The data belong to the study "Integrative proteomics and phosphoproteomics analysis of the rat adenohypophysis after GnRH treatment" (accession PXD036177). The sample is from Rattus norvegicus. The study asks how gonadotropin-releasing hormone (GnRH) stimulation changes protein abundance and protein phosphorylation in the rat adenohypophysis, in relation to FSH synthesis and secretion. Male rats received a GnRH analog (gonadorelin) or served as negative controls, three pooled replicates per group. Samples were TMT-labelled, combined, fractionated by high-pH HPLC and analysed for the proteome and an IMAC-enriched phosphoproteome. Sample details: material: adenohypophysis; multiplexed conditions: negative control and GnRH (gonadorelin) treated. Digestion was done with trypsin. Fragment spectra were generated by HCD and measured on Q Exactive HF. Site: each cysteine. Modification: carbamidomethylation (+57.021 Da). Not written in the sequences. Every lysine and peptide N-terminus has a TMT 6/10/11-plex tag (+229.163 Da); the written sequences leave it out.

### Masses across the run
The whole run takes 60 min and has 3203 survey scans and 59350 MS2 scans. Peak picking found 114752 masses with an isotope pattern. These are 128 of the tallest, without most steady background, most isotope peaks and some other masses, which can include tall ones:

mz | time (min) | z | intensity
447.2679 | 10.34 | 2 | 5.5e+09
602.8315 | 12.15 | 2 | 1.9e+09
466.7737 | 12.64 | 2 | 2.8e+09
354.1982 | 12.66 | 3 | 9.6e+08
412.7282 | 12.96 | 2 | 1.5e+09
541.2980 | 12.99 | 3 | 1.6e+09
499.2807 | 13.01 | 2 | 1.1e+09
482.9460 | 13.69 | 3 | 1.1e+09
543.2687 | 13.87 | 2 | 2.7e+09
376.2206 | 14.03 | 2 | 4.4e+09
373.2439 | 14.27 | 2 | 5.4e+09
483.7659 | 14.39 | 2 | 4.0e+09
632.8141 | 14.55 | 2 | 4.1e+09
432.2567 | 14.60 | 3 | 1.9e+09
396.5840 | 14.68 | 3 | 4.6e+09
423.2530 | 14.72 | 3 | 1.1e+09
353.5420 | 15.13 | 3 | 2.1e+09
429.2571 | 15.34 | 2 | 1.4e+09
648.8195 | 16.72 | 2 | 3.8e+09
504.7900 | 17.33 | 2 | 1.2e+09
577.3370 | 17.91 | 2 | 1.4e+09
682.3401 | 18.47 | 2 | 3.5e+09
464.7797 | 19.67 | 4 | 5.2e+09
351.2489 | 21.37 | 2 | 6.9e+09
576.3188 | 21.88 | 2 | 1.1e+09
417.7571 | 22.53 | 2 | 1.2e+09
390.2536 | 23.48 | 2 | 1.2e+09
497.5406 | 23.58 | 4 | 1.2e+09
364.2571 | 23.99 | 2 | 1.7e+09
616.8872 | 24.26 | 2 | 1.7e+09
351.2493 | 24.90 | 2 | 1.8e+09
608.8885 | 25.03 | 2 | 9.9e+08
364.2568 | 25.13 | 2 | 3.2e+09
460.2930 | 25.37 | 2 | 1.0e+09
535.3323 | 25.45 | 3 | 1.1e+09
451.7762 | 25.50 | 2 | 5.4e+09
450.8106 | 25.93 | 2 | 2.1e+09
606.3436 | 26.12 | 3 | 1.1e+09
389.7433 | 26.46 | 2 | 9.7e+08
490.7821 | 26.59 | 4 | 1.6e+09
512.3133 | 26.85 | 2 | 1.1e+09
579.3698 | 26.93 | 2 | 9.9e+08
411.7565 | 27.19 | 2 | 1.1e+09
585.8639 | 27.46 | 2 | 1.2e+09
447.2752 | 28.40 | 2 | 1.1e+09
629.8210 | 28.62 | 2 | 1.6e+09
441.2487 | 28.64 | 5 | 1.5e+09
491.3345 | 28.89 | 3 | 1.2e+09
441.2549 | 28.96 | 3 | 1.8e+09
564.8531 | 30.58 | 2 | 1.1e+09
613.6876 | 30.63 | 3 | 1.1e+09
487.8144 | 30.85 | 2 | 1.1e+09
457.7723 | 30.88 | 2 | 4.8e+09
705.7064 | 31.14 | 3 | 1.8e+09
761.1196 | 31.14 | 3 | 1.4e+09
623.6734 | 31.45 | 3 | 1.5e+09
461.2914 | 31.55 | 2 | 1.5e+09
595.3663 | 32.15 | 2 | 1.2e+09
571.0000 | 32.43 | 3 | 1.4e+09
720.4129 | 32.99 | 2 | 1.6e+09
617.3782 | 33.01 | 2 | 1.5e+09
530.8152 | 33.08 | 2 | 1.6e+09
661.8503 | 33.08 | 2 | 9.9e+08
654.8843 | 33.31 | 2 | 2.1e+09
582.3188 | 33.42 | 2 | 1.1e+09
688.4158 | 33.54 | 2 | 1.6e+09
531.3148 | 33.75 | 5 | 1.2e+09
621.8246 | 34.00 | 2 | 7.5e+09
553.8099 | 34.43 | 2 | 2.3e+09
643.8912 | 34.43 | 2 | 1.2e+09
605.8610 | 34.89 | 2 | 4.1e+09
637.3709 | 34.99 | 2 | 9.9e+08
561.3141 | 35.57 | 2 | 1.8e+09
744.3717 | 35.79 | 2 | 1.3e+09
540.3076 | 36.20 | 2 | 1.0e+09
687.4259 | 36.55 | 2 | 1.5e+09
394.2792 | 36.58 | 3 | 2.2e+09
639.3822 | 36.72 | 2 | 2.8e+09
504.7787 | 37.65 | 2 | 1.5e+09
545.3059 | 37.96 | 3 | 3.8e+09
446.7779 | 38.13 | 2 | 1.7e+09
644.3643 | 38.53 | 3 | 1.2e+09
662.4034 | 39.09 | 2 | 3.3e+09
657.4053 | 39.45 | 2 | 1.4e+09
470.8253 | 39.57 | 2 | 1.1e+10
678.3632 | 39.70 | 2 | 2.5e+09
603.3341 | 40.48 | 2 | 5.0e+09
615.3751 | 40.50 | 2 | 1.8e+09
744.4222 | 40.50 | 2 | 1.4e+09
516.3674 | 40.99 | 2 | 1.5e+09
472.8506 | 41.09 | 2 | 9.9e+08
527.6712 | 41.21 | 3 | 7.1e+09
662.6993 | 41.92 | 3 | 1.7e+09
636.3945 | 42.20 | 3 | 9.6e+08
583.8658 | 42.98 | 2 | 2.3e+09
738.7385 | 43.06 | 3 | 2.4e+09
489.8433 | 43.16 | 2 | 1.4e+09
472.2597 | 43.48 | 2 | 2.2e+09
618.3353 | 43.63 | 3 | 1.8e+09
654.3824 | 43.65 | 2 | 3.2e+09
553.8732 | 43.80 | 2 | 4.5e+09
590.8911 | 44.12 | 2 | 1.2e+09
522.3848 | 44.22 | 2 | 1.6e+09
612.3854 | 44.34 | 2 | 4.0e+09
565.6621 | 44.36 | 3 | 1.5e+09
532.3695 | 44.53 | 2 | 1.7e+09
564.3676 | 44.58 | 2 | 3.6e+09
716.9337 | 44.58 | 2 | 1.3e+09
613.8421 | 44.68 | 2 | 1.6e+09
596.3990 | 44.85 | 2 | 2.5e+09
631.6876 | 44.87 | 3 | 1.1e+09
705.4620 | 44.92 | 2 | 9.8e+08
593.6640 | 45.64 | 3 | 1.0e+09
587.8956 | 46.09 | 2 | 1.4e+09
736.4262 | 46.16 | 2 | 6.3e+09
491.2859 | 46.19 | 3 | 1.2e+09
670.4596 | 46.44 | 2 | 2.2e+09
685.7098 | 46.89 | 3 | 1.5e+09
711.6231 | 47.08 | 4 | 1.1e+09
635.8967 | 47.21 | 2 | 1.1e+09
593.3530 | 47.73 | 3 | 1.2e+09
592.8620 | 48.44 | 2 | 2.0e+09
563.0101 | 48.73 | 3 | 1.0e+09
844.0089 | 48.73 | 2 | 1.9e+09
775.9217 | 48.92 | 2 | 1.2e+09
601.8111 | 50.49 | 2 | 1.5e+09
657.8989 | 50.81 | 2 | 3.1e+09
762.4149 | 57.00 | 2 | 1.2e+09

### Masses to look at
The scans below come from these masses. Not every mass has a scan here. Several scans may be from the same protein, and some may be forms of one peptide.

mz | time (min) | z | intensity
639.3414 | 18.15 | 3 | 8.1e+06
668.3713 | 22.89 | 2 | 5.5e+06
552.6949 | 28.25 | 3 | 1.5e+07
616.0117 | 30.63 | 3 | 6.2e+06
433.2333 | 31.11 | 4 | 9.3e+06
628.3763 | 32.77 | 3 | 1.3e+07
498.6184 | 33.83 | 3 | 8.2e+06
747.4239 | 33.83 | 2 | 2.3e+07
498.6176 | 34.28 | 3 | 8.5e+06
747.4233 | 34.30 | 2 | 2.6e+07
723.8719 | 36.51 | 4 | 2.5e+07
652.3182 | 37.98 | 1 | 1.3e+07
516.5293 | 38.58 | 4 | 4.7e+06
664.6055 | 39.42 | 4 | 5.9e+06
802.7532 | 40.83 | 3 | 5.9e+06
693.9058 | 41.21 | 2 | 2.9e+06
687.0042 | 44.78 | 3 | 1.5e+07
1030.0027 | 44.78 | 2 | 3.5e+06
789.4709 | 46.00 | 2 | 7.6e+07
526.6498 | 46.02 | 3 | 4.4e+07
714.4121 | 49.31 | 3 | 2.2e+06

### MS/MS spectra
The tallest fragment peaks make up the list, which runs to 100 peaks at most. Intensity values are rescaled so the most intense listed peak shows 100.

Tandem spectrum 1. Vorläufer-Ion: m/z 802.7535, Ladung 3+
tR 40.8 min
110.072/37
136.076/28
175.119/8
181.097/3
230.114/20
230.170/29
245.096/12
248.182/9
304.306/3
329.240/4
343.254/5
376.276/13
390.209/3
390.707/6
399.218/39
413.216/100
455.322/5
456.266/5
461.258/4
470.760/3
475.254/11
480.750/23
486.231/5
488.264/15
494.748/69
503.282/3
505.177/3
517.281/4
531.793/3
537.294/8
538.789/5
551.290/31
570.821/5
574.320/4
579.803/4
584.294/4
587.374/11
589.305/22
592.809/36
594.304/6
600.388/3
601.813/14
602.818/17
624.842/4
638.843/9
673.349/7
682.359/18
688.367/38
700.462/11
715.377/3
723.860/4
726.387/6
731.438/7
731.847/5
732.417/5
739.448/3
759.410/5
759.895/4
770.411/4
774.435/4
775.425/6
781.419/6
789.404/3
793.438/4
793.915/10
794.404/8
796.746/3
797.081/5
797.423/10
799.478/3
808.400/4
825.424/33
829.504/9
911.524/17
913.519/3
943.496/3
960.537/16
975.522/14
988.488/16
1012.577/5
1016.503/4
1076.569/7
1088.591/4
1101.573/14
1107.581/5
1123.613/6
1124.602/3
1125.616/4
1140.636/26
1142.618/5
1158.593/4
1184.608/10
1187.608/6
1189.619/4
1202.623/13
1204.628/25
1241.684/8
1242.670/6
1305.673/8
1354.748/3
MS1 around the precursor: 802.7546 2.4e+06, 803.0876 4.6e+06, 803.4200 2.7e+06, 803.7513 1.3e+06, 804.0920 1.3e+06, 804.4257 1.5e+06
Suggested sequence: ICANHYITPM(+15.99)MELKPN
Estimated confidence: 0.95
From: RAN binding protein 1 (Ranbp1, D4A2G9)
What each peak is:
110.072	imm. H
136.076	imm. Y
230.114	y2
230.170	intact tag
245.096	internal PM(+15.99)
343.254	b1
413.216	b5++
455.322	internal KP
475.254	internal YITP
486.231	b6-NH3++
494.748	b6++
503.282	b2
505.177	internal PM(+15.99)ME
551.290	b7++
570.821	y8-CH4SO++
574.320	b3
587.374	y3
592.809	b8-H2O++
594.304	y8-NH3++
601.813	b8++
602.818	y8++
688.367	b4
700.462	y4
723.860	b10++
731.438	internal MELK
781.419	precursor-CH4SO+++
796.746	precursor-H2O+++
797.081	precursor-NH3+++
808.400	b5-NH3
825.424	b5
829.504	y5
960.537	y6
975.522	internal PM(+15.99)MELK
988.488	b6
1101.573	b7
1107.581	y7
1140.636	y8-CH4SO
1184.608	b8-H2O
1187.608	y8-NH3
1202.623	b8
1204.628	y8
1241.684	y9-CH4SO
1305.673	y9

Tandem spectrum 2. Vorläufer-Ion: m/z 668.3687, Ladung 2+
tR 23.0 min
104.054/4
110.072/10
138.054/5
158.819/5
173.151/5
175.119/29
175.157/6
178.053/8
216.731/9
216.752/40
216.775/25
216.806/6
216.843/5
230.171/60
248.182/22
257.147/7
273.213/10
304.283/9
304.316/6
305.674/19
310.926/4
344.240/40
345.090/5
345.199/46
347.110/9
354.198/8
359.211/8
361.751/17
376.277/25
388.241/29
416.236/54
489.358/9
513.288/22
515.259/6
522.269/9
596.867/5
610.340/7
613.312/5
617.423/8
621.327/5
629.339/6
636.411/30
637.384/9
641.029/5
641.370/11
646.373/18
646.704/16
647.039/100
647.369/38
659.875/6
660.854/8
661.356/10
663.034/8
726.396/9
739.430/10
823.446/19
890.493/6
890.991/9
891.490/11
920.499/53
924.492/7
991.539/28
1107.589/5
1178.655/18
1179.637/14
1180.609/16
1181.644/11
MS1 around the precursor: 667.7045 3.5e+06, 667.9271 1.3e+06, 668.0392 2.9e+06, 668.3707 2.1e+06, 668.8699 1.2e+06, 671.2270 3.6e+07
Suggested sequence: DAPPPPPPYR
Estimated confidence: 0.99
From: WAS/WASL interacting protein family, member 2 (Wipf2, D3ZUD3)
What each peak is:
175.119	y1
230.171	intact tag
345.199	b1
388.241	a2
416.236	b2
513.288	b3
515.259	y4-NH3
610.340	b4
629.339	y5
726.396	y6
823.446	y7
920.499	y8
991.539	y9

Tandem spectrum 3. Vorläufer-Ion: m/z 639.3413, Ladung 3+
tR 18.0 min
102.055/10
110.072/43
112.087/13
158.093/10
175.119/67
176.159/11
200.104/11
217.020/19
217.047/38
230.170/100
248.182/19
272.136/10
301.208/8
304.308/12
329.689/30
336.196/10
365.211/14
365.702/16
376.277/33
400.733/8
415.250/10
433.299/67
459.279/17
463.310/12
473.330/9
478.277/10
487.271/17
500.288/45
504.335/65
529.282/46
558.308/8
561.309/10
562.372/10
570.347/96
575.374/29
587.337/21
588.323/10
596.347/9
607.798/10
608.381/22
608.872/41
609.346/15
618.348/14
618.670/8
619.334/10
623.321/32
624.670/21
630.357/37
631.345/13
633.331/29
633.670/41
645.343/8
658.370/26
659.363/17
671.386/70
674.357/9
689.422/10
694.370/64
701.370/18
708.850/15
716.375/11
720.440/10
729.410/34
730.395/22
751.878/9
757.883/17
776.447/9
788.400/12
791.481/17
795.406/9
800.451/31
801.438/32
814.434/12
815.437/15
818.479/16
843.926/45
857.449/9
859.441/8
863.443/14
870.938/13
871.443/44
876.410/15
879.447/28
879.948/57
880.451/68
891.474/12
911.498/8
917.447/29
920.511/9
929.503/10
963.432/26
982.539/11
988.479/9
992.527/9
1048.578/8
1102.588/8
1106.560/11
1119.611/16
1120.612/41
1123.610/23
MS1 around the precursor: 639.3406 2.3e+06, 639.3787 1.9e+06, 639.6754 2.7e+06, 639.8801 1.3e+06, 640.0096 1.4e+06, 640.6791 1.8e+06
Suggested sequence: PSDTASEATRPATLNR
Estimated confidence: 0.99
From: Eukaryotic translation initiation factor 4 gamma 1 (Eif4g1, D3ZU13)
What each peak is:
102.055	imm. E
112.087	imm. R-NH3
158.093	y1-NH3
175.119	y1
230.170	intact tag
272.136	y2-NH3
336.196	y6++
500.288	y9++
529.282	b3
623.321	b10++
633.331	precursor-H2O+++
633.670	precursor-NH3+++
671.386	y6
694.370	y13++
701.370	b5
751.878	y14++
757.883	b13++
788.400	b6
795.406	y15++
814.434	b14++
871.443	b15++
911.498	y8-NH3
917.447	b7
982.539	y9-NH3
988.479	b8

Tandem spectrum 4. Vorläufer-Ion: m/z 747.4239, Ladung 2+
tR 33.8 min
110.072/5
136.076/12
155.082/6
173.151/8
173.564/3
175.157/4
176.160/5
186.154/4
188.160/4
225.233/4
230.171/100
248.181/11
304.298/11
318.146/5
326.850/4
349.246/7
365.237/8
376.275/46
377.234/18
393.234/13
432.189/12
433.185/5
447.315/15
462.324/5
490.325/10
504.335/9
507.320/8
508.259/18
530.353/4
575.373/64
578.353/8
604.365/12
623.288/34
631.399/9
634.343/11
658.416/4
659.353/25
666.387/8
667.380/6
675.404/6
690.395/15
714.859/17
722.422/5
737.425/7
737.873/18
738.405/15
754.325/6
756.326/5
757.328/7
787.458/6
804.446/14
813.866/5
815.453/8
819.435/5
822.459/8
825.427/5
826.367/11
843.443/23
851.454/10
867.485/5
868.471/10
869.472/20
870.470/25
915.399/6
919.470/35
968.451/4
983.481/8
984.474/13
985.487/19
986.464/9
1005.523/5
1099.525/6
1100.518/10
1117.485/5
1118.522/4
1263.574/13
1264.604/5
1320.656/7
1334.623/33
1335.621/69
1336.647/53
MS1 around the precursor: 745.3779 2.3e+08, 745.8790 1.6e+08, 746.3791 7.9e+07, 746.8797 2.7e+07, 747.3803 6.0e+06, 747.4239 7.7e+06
Suggested sequence: FLNAEN(+0.98)AQK
Estimated confidence: 0.95
From: RAN binding protein 1 (Ranbp1, D4A2G9)
What each peak is:
230.171	intact tag
349.246	a1
376.275	y1
377.234	b1
462.324	a2
490.325	b2
504.335	y2
575.373	y3
604.365	b3
675.404	b4
690.395	y4
738.405	precursor-H2O++
804.446	b5
819.435	y5
919.470	b6

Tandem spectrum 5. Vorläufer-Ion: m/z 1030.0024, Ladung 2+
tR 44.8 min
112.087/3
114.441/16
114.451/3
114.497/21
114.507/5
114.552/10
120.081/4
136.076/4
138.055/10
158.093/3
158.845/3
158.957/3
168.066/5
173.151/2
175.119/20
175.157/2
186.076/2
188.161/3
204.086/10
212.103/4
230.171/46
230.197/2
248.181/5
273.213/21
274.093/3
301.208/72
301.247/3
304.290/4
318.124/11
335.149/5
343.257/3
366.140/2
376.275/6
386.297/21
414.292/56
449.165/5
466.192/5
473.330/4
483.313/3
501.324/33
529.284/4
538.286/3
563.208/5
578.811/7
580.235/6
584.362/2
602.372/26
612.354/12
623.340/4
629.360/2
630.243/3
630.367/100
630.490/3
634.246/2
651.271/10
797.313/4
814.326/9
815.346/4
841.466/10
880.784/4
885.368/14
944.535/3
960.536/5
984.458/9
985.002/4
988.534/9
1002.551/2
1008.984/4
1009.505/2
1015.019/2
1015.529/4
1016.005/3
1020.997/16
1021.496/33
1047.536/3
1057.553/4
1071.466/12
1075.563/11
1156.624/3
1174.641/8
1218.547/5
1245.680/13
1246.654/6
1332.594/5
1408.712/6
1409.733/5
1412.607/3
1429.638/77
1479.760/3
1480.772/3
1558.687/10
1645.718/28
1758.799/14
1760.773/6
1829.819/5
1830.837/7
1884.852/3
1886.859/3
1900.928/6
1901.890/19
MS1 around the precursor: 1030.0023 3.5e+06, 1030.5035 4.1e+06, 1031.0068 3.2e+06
Suggested sequence: AISEPNFSVAYANMCR
Estimated confidence: 0.99
From: Eukaryotic translation initiation factor 4 gamma 1 (Eif4g1, D3ZU13)
What each peak is:
112.087	imm. R-NH3
120.081	imm. F
136.076	imm. Y
158.093	y1-NH3
175.119	y1
212.103	internal PN
230.171	intact tag
273.213	a1
301.208	b1
318.124	y2-NH3
335.149	y2
386.297	a2
414.292	b2
449.165	y3-NH3
466.192	y3
473.330	a3
483.313	b3-H2O
501.324	b3
563.208	y4-NH3
580.235	y4
602.372	a4
612.354	b4-H2O
630.367	b4
634.246	y5-NH3
651.271	y5
797.313	y6-NH3
814.326	y6
841.466	b6
885.368	y7
960.536	a7
984.458	y8
988.534	b7
1020.997	precursor-H2O++
1021.496	precursor-NH3++
1057.553	b8-H2O
1071.466	y9
1075.563	b8
1156.624	b9-H2O
1174.641	b9
1218.547	y10
1245.680	b10
1332.594	y11
1408.712	b11
1412.607	y12-NH3
1429.638	y12
1479.760	b12
1480.772	b12 isotope
1558.687	y13
1645.718	y14
1758.799	y15
1884.852	b15

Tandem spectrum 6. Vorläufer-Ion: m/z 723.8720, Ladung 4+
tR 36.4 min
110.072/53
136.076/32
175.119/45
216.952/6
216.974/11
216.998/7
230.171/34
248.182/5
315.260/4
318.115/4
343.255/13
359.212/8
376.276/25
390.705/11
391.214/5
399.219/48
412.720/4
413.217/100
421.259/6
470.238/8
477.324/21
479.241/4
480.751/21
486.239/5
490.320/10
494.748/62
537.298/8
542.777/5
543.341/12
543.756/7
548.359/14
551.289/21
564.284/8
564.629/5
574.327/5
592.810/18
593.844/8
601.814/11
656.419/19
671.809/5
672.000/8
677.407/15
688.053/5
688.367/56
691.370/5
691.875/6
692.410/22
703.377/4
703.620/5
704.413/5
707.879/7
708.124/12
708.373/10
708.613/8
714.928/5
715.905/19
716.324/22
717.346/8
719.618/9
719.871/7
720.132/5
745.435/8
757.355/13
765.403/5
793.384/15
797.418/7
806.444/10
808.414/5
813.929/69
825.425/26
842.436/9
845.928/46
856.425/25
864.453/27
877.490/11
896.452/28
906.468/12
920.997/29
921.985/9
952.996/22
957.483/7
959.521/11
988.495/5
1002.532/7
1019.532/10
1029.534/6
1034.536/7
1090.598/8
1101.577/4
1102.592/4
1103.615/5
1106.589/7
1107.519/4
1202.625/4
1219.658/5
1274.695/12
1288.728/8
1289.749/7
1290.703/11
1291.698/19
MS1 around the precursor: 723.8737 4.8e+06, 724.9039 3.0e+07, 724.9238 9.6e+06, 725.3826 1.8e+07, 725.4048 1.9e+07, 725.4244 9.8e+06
Against scan 1, the neutral mass is about 486.22 Da heavier. The peaks in common include scan 1's b5, b5++, b6, b6++, b7, b7++, b8 and b8++. Moved by the same mass, divided by the ion's charge: scan 1's y2 to 716.324 (y7 here), y8++ to 845.928 (y13++ here).
Suggested sequence: ICANHYITPMM(+15.99)ELKPNAGSDR
Estimated confidence: 0.55
Next best: ICANHYITPM(+15.99)MELKPNAGSDR (confidence 0.45)
The site of the modification is ambiguous.
From: RAN binding protein 1 (Ranbp1, D4A2G9)
What each peak is (top candidate):
110.072	imm. H
136.076	imm. Y
175.119	y1
230.171	intact tag
315.260	a1
343.255	b1
413.217	b5++
486.239	b6-NH3++
494.748	b6++
537.298	y8++
542.777	b7-NH3++
551.289	b7++
564.284	y13+++
574.327	b3
592.810	b8-H2O++
593.844	y9++
601.814	b8++
688.367	b4
716.324	y7
719.618	precursor-NH3++++
719.871	precursor-NH3++++ isotope
813.929	y13-CH4SO++
825.425	b5
845.928	y13++
864.453	y14-CH4SO++
896.452	y14++
920.997	y15-CH4SO++
952.996	y15++
988.495	b6
1002.532	y16-CH4SO++
1034.536	y16++
1101.577	b7
1202.625	b8

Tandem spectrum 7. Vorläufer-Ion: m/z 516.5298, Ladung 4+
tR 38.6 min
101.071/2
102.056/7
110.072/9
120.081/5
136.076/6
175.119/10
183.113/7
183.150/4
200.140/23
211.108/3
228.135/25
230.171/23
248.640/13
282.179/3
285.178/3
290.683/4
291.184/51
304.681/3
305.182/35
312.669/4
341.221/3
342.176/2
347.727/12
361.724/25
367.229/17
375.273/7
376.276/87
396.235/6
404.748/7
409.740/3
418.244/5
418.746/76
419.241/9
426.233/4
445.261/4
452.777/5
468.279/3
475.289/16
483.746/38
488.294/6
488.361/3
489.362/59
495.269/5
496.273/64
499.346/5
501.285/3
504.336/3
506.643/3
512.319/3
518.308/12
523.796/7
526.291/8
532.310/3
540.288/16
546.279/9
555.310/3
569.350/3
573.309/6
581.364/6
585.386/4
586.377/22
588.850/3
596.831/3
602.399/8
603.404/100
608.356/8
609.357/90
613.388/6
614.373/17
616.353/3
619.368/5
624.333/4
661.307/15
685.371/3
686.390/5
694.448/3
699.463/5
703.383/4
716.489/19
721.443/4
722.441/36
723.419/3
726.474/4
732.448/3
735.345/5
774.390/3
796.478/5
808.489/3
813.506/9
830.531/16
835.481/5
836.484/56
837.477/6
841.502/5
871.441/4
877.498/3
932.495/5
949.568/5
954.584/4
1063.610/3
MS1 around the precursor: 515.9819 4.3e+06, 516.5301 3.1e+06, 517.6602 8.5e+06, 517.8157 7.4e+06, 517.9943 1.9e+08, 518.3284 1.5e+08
Suggested sequence: unidentified

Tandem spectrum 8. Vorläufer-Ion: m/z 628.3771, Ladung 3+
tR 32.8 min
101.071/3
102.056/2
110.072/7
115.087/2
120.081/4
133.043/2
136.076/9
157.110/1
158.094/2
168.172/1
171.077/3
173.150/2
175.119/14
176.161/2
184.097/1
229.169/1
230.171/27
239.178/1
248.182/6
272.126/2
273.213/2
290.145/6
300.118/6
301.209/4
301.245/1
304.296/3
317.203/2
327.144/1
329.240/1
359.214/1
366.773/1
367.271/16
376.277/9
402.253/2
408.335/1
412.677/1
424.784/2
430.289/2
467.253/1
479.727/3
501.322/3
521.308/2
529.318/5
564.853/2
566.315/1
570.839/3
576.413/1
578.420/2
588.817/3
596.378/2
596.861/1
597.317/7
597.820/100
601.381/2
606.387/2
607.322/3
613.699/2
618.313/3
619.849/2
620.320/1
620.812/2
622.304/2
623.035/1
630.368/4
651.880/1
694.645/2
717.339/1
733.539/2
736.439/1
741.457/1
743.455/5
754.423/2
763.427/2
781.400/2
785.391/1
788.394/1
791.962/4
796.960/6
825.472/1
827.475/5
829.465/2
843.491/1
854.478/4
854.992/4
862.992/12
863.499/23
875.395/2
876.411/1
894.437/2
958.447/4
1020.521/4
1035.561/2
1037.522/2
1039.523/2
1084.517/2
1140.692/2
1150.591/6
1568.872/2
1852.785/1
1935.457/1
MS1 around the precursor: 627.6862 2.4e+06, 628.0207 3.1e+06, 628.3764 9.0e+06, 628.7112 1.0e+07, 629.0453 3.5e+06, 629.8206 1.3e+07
Suggested sequence: ATVELYEDKK
Estimated confidence: 0.99
From: Protein-serine/threonine kinase (Pdk3, A6IPZ9)
What each peak is:
102.056	imm. E
136.076	imm. Y
230.171	intact tag
273.213	a1
301.209	b1
367.271	y2++
376.277	y1
402.253	b2
424.784	y3++
501.322	b3
570.839	y5++
630.368	b4
733.539	y2
743.455	b5
754.423	b9++
791.962	y9++
1035.561	b7
1150.591	b8

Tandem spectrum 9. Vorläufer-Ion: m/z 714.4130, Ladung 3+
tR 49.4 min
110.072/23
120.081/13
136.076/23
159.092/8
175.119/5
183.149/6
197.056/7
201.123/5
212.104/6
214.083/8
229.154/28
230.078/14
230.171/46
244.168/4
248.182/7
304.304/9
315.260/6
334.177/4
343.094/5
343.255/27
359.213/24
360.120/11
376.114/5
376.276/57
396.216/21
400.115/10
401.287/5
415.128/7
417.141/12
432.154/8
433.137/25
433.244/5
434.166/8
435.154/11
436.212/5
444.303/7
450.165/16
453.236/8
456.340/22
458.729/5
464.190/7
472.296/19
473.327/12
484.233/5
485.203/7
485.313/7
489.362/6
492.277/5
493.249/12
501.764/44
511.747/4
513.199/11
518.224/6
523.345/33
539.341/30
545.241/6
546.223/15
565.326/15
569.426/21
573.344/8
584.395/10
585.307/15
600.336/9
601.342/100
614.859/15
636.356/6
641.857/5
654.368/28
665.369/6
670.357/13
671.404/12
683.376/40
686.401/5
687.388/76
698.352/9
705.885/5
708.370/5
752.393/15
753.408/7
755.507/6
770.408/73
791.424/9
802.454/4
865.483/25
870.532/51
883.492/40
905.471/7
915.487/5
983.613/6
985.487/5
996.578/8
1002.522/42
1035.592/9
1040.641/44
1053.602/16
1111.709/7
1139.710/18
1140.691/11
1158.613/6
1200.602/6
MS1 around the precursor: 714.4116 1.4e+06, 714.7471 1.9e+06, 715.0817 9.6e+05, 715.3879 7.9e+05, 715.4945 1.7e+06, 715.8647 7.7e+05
Suggested sequence: IILWDIGVPNHDYK
Estimated confidence: 0.99
From: Leucine-rich repeat and WD repeat-containing protein 1 (Lrwd1, A0A140UHX1)
What each peak is:
110.072	imm. H
136.076	imm. Y
159.092	imm. W
230.171	intact tag
315.260	a1
343.255	b1
376.276	y1
396.216	y4++
453.236	y5++
456.340	b2
464.190	internal PNHD
493.249	y6-NH3++
501.764	y6++
539.341	y2
569.426	b3
636.356	y9++
654.368	y3
755.507	b4
791.424	y4
870.532	b5
883.492	b13++
905.471	y5
983.613	b6
985.487	y6-NH3
1002.522	y6
1040.641	b7
1111.709	a8
1139.710	b8
1158.613	y8

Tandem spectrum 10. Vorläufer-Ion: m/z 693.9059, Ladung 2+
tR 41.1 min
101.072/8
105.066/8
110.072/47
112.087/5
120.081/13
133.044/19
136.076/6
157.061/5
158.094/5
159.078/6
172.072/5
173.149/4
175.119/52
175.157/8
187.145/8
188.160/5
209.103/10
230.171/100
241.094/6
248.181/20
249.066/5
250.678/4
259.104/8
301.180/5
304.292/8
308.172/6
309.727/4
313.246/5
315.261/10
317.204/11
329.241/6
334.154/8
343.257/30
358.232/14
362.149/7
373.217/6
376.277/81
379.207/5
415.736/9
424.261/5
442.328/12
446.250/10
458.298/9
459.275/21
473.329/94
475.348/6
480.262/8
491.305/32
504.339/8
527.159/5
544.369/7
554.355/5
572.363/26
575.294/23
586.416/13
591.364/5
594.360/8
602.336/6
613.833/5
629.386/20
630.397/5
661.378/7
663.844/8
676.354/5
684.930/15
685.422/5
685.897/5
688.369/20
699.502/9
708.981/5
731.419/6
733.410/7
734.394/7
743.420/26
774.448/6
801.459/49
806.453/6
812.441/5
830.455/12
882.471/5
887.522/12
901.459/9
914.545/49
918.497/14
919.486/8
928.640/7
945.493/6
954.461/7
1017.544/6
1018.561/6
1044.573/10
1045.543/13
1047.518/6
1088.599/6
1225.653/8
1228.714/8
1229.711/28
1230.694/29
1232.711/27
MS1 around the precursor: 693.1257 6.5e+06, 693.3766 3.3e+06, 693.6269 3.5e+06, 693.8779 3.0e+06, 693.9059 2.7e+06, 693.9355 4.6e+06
Suggested sequence: no confident match
Seems to contain ions of: QTIGNSCGTIGLIHAVANNQDK, charge 4, m/z 693.13; its peaks: y1 376.277, b2 459.275, y2 491.305, b3 572.363, b4 629.386, b5 743.420, b6 830.455, y9 1225.653

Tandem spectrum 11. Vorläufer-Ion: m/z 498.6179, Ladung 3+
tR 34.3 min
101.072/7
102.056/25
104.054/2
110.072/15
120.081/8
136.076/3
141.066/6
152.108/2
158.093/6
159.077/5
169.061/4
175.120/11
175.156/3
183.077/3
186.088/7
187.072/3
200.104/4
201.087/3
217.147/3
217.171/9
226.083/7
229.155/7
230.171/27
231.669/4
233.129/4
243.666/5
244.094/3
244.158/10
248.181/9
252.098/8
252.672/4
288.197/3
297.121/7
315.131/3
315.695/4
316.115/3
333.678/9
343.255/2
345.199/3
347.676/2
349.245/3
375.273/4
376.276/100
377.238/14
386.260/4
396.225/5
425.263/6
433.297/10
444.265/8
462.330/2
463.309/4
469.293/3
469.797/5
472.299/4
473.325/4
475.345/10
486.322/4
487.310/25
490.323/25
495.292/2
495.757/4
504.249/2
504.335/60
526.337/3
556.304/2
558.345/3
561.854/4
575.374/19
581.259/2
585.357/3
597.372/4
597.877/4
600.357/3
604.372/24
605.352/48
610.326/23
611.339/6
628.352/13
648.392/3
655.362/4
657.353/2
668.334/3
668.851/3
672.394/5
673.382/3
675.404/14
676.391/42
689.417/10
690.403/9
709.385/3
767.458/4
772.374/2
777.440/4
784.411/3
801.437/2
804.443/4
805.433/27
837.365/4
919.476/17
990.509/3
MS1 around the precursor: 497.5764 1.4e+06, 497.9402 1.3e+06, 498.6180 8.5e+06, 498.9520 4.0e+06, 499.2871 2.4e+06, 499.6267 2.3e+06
The same neutral mass as scan 4, in a different charge state. A modification may sit on another residue here, which would move the fragments between the two sites. Shared peaks include that scan's b1, b2, b6, y1, y2 and y3.
Suggested sequence: FLN(+0.98)AENAQK
Estimated confidence: 0.90
Next best: FLNAEN(+0.98)AQK (confidence 0.05)
The site of the modification is ambiguous.
From: RAN binding protein 1 (Ranbp1, D4A2G9)
What each peak is (top candidate):
101.072	imm. Q
102.056	imm. E
120.081	imm. F
158.093	internal NA-CO
159.077	internal N(+0.98)A-CO
183.077	internal AE-H2O
186.088	internal NA
187.072	internal N(+0.98)A
200.104	internal AQ
201.087	internal AE
226.083	internal EN-H2O
230.171	intact tag
244.094	internal EN
244.158	y2-NH3++
252.672	y2++
297.121	internal AEN-H2O
315.131	internal AEN
316.115	internal N(+0.98)AE
349.245	a1
376.276	y1
377.238	b1
462.330	a2
487.310	y2-NH3
490.323	b2
504.335	y2
558.345	y3-NH3
575.374	y3
605.352	b3
648.392	a4
672.394	y4-NH3
676.391	b4
689.417	y4
777.440	a5
801.437	y5-NH3
805.433	b5
919.476	b6
990.509	b7

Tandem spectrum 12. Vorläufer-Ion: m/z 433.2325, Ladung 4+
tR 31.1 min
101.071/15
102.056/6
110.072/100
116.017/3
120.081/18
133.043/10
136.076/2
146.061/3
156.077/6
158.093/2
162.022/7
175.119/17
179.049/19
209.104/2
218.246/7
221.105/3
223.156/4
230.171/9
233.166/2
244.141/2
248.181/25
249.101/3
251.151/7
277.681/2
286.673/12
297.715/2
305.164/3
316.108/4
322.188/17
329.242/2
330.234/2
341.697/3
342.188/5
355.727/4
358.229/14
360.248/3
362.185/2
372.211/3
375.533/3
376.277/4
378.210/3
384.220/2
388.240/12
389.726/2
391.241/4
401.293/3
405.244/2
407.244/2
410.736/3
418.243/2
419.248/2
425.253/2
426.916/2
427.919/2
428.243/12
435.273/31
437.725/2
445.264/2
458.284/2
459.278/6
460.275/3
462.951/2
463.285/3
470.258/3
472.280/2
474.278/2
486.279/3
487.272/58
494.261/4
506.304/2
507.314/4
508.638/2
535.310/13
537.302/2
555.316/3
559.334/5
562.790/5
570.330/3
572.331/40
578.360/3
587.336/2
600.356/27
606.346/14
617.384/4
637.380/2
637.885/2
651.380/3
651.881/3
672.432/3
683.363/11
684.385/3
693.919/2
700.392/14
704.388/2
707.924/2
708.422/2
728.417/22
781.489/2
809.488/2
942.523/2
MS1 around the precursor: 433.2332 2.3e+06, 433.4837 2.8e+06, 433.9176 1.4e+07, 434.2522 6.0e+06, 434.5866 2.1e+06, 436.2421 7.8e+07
Suggested sequence: not identified
Seems to contain ions of: QEIQHLFR, charge 3, m/z 433.92; its peaks: y1 175.119, y2 322.188, y3 435.273, b2 487.272, y4 572.331, b3 600.356, y5 700.392, b4 728.417

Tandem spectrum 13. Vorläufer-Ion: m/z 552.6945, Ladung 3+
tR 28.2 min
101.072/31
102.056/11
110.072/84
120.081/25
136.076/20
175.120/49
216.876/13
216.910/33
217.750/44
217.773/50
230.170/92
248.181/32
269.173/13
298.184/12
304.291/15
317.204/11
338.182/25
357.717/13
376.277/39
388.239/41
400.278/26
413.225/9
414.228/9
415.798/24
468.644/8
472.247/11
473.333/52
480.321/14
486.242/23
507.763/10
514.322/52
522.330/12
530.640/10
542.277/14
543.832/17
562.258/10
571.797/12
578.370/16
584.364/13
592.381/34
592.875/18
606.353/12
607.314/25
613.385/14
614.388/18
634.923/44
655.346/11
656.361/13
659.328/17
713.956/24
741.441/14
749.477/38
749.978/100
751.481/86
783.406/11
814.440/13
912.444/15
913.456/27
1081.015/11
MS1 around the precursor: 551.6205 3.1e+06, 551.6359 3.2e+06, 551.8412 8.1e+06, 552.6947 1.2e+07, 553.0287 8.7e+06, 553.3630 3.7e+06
Suggested sequence: SAPVIEKPK
Estimated confidence: 0.99
From: WAS/WASL interacting protein family, member 2 (Wipf2, D3ZUD3)
What each peak is:
102.056	imm. E
230.170	intact tag
317.204	b1
376.277	y1
388.239	b2
415.798	y3++
473.333	y2
480.321	y4++
584.364	b4
592.381	b7++
634.923	y7++

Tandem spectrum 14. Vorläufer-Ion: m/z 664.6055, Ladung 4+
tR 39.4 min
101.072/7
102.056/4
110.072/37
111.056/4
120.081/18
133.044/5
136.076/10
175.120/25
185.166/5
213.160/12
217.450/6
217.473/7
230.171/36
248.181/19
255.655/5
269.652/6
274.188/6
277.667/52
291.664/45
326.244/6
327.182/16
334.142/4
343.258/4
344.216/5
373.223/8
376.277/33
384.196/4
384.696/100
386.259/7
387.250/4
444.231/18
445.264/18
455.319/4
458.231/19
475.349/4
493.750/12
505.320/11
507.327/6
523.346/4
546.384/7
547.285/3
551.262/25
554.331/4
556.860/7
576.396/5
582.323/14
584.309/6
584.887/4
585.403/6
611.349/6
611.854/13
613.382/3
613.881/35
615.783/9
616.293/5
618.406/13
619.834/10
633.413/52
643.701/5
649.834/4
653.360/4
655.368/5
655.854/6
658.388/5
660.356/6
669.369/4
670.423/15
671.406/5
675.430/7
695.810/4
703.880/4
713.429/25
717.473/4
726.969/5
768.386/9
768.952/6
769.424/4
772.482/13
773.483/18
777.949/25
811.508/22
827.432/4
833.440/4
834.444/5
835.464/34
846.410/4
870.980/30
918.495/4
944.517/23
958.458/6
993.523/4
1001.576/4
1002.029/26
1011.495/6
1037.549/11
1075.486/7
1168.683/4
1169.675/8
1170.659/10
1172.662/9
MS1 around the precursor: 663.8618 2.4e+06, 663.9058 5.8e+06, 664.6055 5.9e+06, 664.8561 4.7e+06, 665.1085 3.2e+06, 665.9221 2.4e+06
Suggested sequence: NTHADFADECPKPELLAIR
Estimated confidence: 0.99
From: RAN binding protein 1 (Ranbp1, D4A2G9)
What each peak is:
102.056	imm. E
110.072	imm. H
120.081	imm. F
133.044	imm. C(cam)
175.120	y1
230.171	intact tag
291.664	b3++
327.182	b4++
334.142	internal ADF
344.216	b1
384.696	b5++
445.264	b2
455.319	internal PK
458.231	b6++
493.750	b7++
551.262	b8++
554.331	a3
582.323	b3
584.887	y8++
615.783	b9++
633.413	y9++
653.360	b4
660.356	precursor-NH3++++
713.429	y10++
768.386	b5
768.952	y11-H2O++
777.949	y11++
811.508	y7
835.464	y12++
870.980	y13++
944.517	y14++
993.523	y15-NH3++
1002.029	y15++
1037.549	y16++

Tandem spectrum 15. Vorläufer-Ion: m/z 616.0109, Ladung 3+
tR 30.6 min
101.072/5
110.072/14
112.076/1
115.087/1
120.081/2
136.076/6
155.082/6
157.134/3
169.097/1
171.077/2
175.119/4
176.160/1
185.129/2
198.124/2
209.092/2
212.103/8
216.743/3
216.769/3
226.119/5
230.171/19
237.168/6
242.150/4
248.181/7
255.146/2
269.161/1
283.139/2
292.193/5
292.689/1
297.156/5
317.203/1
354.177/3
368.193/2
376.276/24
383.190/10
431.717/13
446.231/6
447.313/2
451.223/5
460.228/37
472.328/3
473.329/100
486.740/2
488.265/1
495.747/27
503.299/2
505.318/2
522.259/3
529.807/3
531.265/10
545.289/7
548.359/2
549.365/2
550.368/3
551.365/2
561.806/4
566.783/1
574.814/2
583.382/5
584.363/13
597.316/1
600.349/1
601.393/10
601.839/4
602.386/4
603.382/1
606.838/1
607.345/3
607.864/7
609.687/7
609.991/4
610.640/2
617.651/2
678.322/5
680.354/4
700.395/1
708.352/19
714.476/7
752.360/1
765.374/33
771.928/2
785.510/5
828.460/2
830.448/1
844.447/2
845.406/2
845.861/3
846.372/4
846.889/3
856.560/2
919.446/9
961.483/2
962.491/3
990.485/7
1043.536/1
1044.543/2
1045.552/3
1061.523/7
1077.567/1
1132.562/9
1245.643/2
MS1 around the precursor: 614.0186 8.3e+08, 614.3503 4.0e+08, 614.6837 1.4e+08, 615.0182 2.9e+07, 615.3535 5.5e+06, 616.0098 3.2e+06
Suggested sequence: GSGGGYGPGAAALQPK
Estimated confidence: 0.90
From: WAS/WASL interacting protein family, member 2 (Wipf2, D3ZUD3)
What each peak is:
101.072	imm. Q
136.076	imm. Y
155.082	internal GP
157.134	internal AL-CO
185.129	internal AL
198.124	internal QP-CO
212.103	internal GPG
226.119	internal QP
230.171	intact tag
237.168	y2++
242.150	internal LQ
283.139	internal GPGA
297.156	internal PGAA
368.193	internal PGAAA
376.276	y1
473.329	y2
488.265	b4
545.289	b5
584.363	y3-NH3
601.393	y3
680.354	a6
708.352	b6
714.476	y4
765.374	b7
785.510	y5
919.446	b9
962.491	a10
990.485	b10
1061.523	b11
1132.562	b12
1245.643	b13

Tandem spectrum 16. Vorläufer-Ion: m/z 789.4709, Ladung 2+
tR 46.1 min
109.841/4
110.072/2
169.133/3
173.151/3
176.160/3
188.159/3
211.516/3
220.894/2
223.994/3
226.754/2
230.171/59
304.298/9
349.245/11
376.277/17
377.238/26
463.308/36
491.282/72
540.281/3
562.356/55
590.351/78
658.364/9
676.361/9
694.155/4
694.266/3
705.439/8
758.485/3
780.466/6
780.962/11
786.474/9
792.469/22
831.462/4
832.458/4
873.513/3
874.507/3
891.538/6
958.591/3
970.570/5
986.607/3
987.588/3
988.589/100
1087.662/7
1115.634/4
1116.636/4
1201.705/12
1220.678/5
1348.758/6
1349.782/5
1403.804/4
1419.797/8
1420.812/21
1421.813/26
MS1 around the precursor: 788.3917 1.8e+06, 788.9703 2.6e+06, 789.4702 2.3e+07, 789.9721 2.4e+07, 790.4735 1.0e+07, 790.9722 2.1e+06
Suggested sequence: FNVPVSLESK
Estimated confidence: 0.99
From: SAP domain-containing ribonucleoprotein (Sarnp, Q498U4)
What each peak is:
230.171	intact tag
349.245	a1
376.277	y1
377.238	b1
463.308	y2
491.282	b2
562.356	a3
590.351	b3
705.439	y4
780.466	precursor-H2O++
780.962	precursor-NH3++
786.474	b5
792.469	y5
873.513	b6
874.507	y6-NH3
891.538	y6
970.570	y7-H2O
988.589	y7
1087.662	y8
1115.634	b8
1116.636	b8 isotope
1201.705	y9

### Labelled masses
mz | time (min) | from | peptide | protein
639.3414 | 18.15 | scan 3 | PSDTASEATRPATLNR | Eif4g1
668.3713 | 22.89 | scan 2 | DAPPPPPPYR | Wipf2
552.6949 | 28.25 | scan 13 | SAPVIEKPK | Wipf2
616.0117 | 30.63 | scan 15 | GSGGGYGPGAAALQPK | Wipf2
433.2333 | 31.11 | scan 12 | not assigned | -
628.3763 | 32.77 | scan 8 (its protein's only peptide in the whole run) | ATVELYEDKK | Pdk3 (rests on one peptide)
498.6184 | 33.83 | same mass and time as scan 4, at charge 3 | FLNAEN(+0.98)AQK | Ranbp1
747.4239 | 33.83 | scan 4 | FLNAEN(+0.98)AQK | Ranbp1
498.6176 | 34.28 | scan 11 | FLN(+0.98)AENAQK (site uncertain) | Ranbp1
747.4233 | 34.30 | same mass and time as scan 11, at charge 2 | FLN(+0.98)AENAQK (site uncertain) | Ranbp1
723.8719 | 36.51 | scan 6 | ICANHYITPMM(+15.99)ELKPNAGSDR (site uncertain) | Ranbp1
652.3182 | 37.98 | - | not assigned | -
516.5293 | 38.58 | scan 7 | not assigned | -
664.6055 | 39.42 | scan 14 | NTHADFADECPKPELLAIR | Ranbp1
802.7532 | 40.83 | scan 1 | ICANHYITPM(+15.99)MELKPN | Ranbp1
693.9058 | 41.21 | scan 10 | not assigned | -
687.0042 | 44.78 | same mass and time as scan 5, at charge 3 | AISEPNFSVAYANMCR | Eif4g1
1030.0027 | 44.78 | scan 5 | AISEPNFSVAYANMCR | Eif4g1
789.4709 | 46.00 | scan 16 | FNVPVSLESK | Sarnp
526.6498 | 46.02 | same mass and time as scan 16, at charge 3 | FNVPVSLESK | Sarnp
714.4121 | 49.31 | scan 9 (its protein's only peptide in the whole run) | IILWDIGVPNHDYK | Lrwd1 (rests on one peptide)

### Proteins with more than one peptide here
- Scans 1, 4, 6, 11 and 14: 4 peptides of RAN binding protein 1 (Ranbp1, D4A2G9). These scans cover residues 114-134 and 139-166 of its 219 residues.
- Scans 2, 13 and 15: 3 peptides of WAS/WASL interacting protein family, member 2 (Wipf2, D3ZUD3). These scans cover residues 60-84 and 338-347 of its 440 residues.
- Scans 3 and 5: 2 peptides of Eukaryotic translation initiation factor 4 gamma 1 (Eif4g1, D3ZU13). These scans cover residues 808-823 and 1108-1123 of its 1599 residues.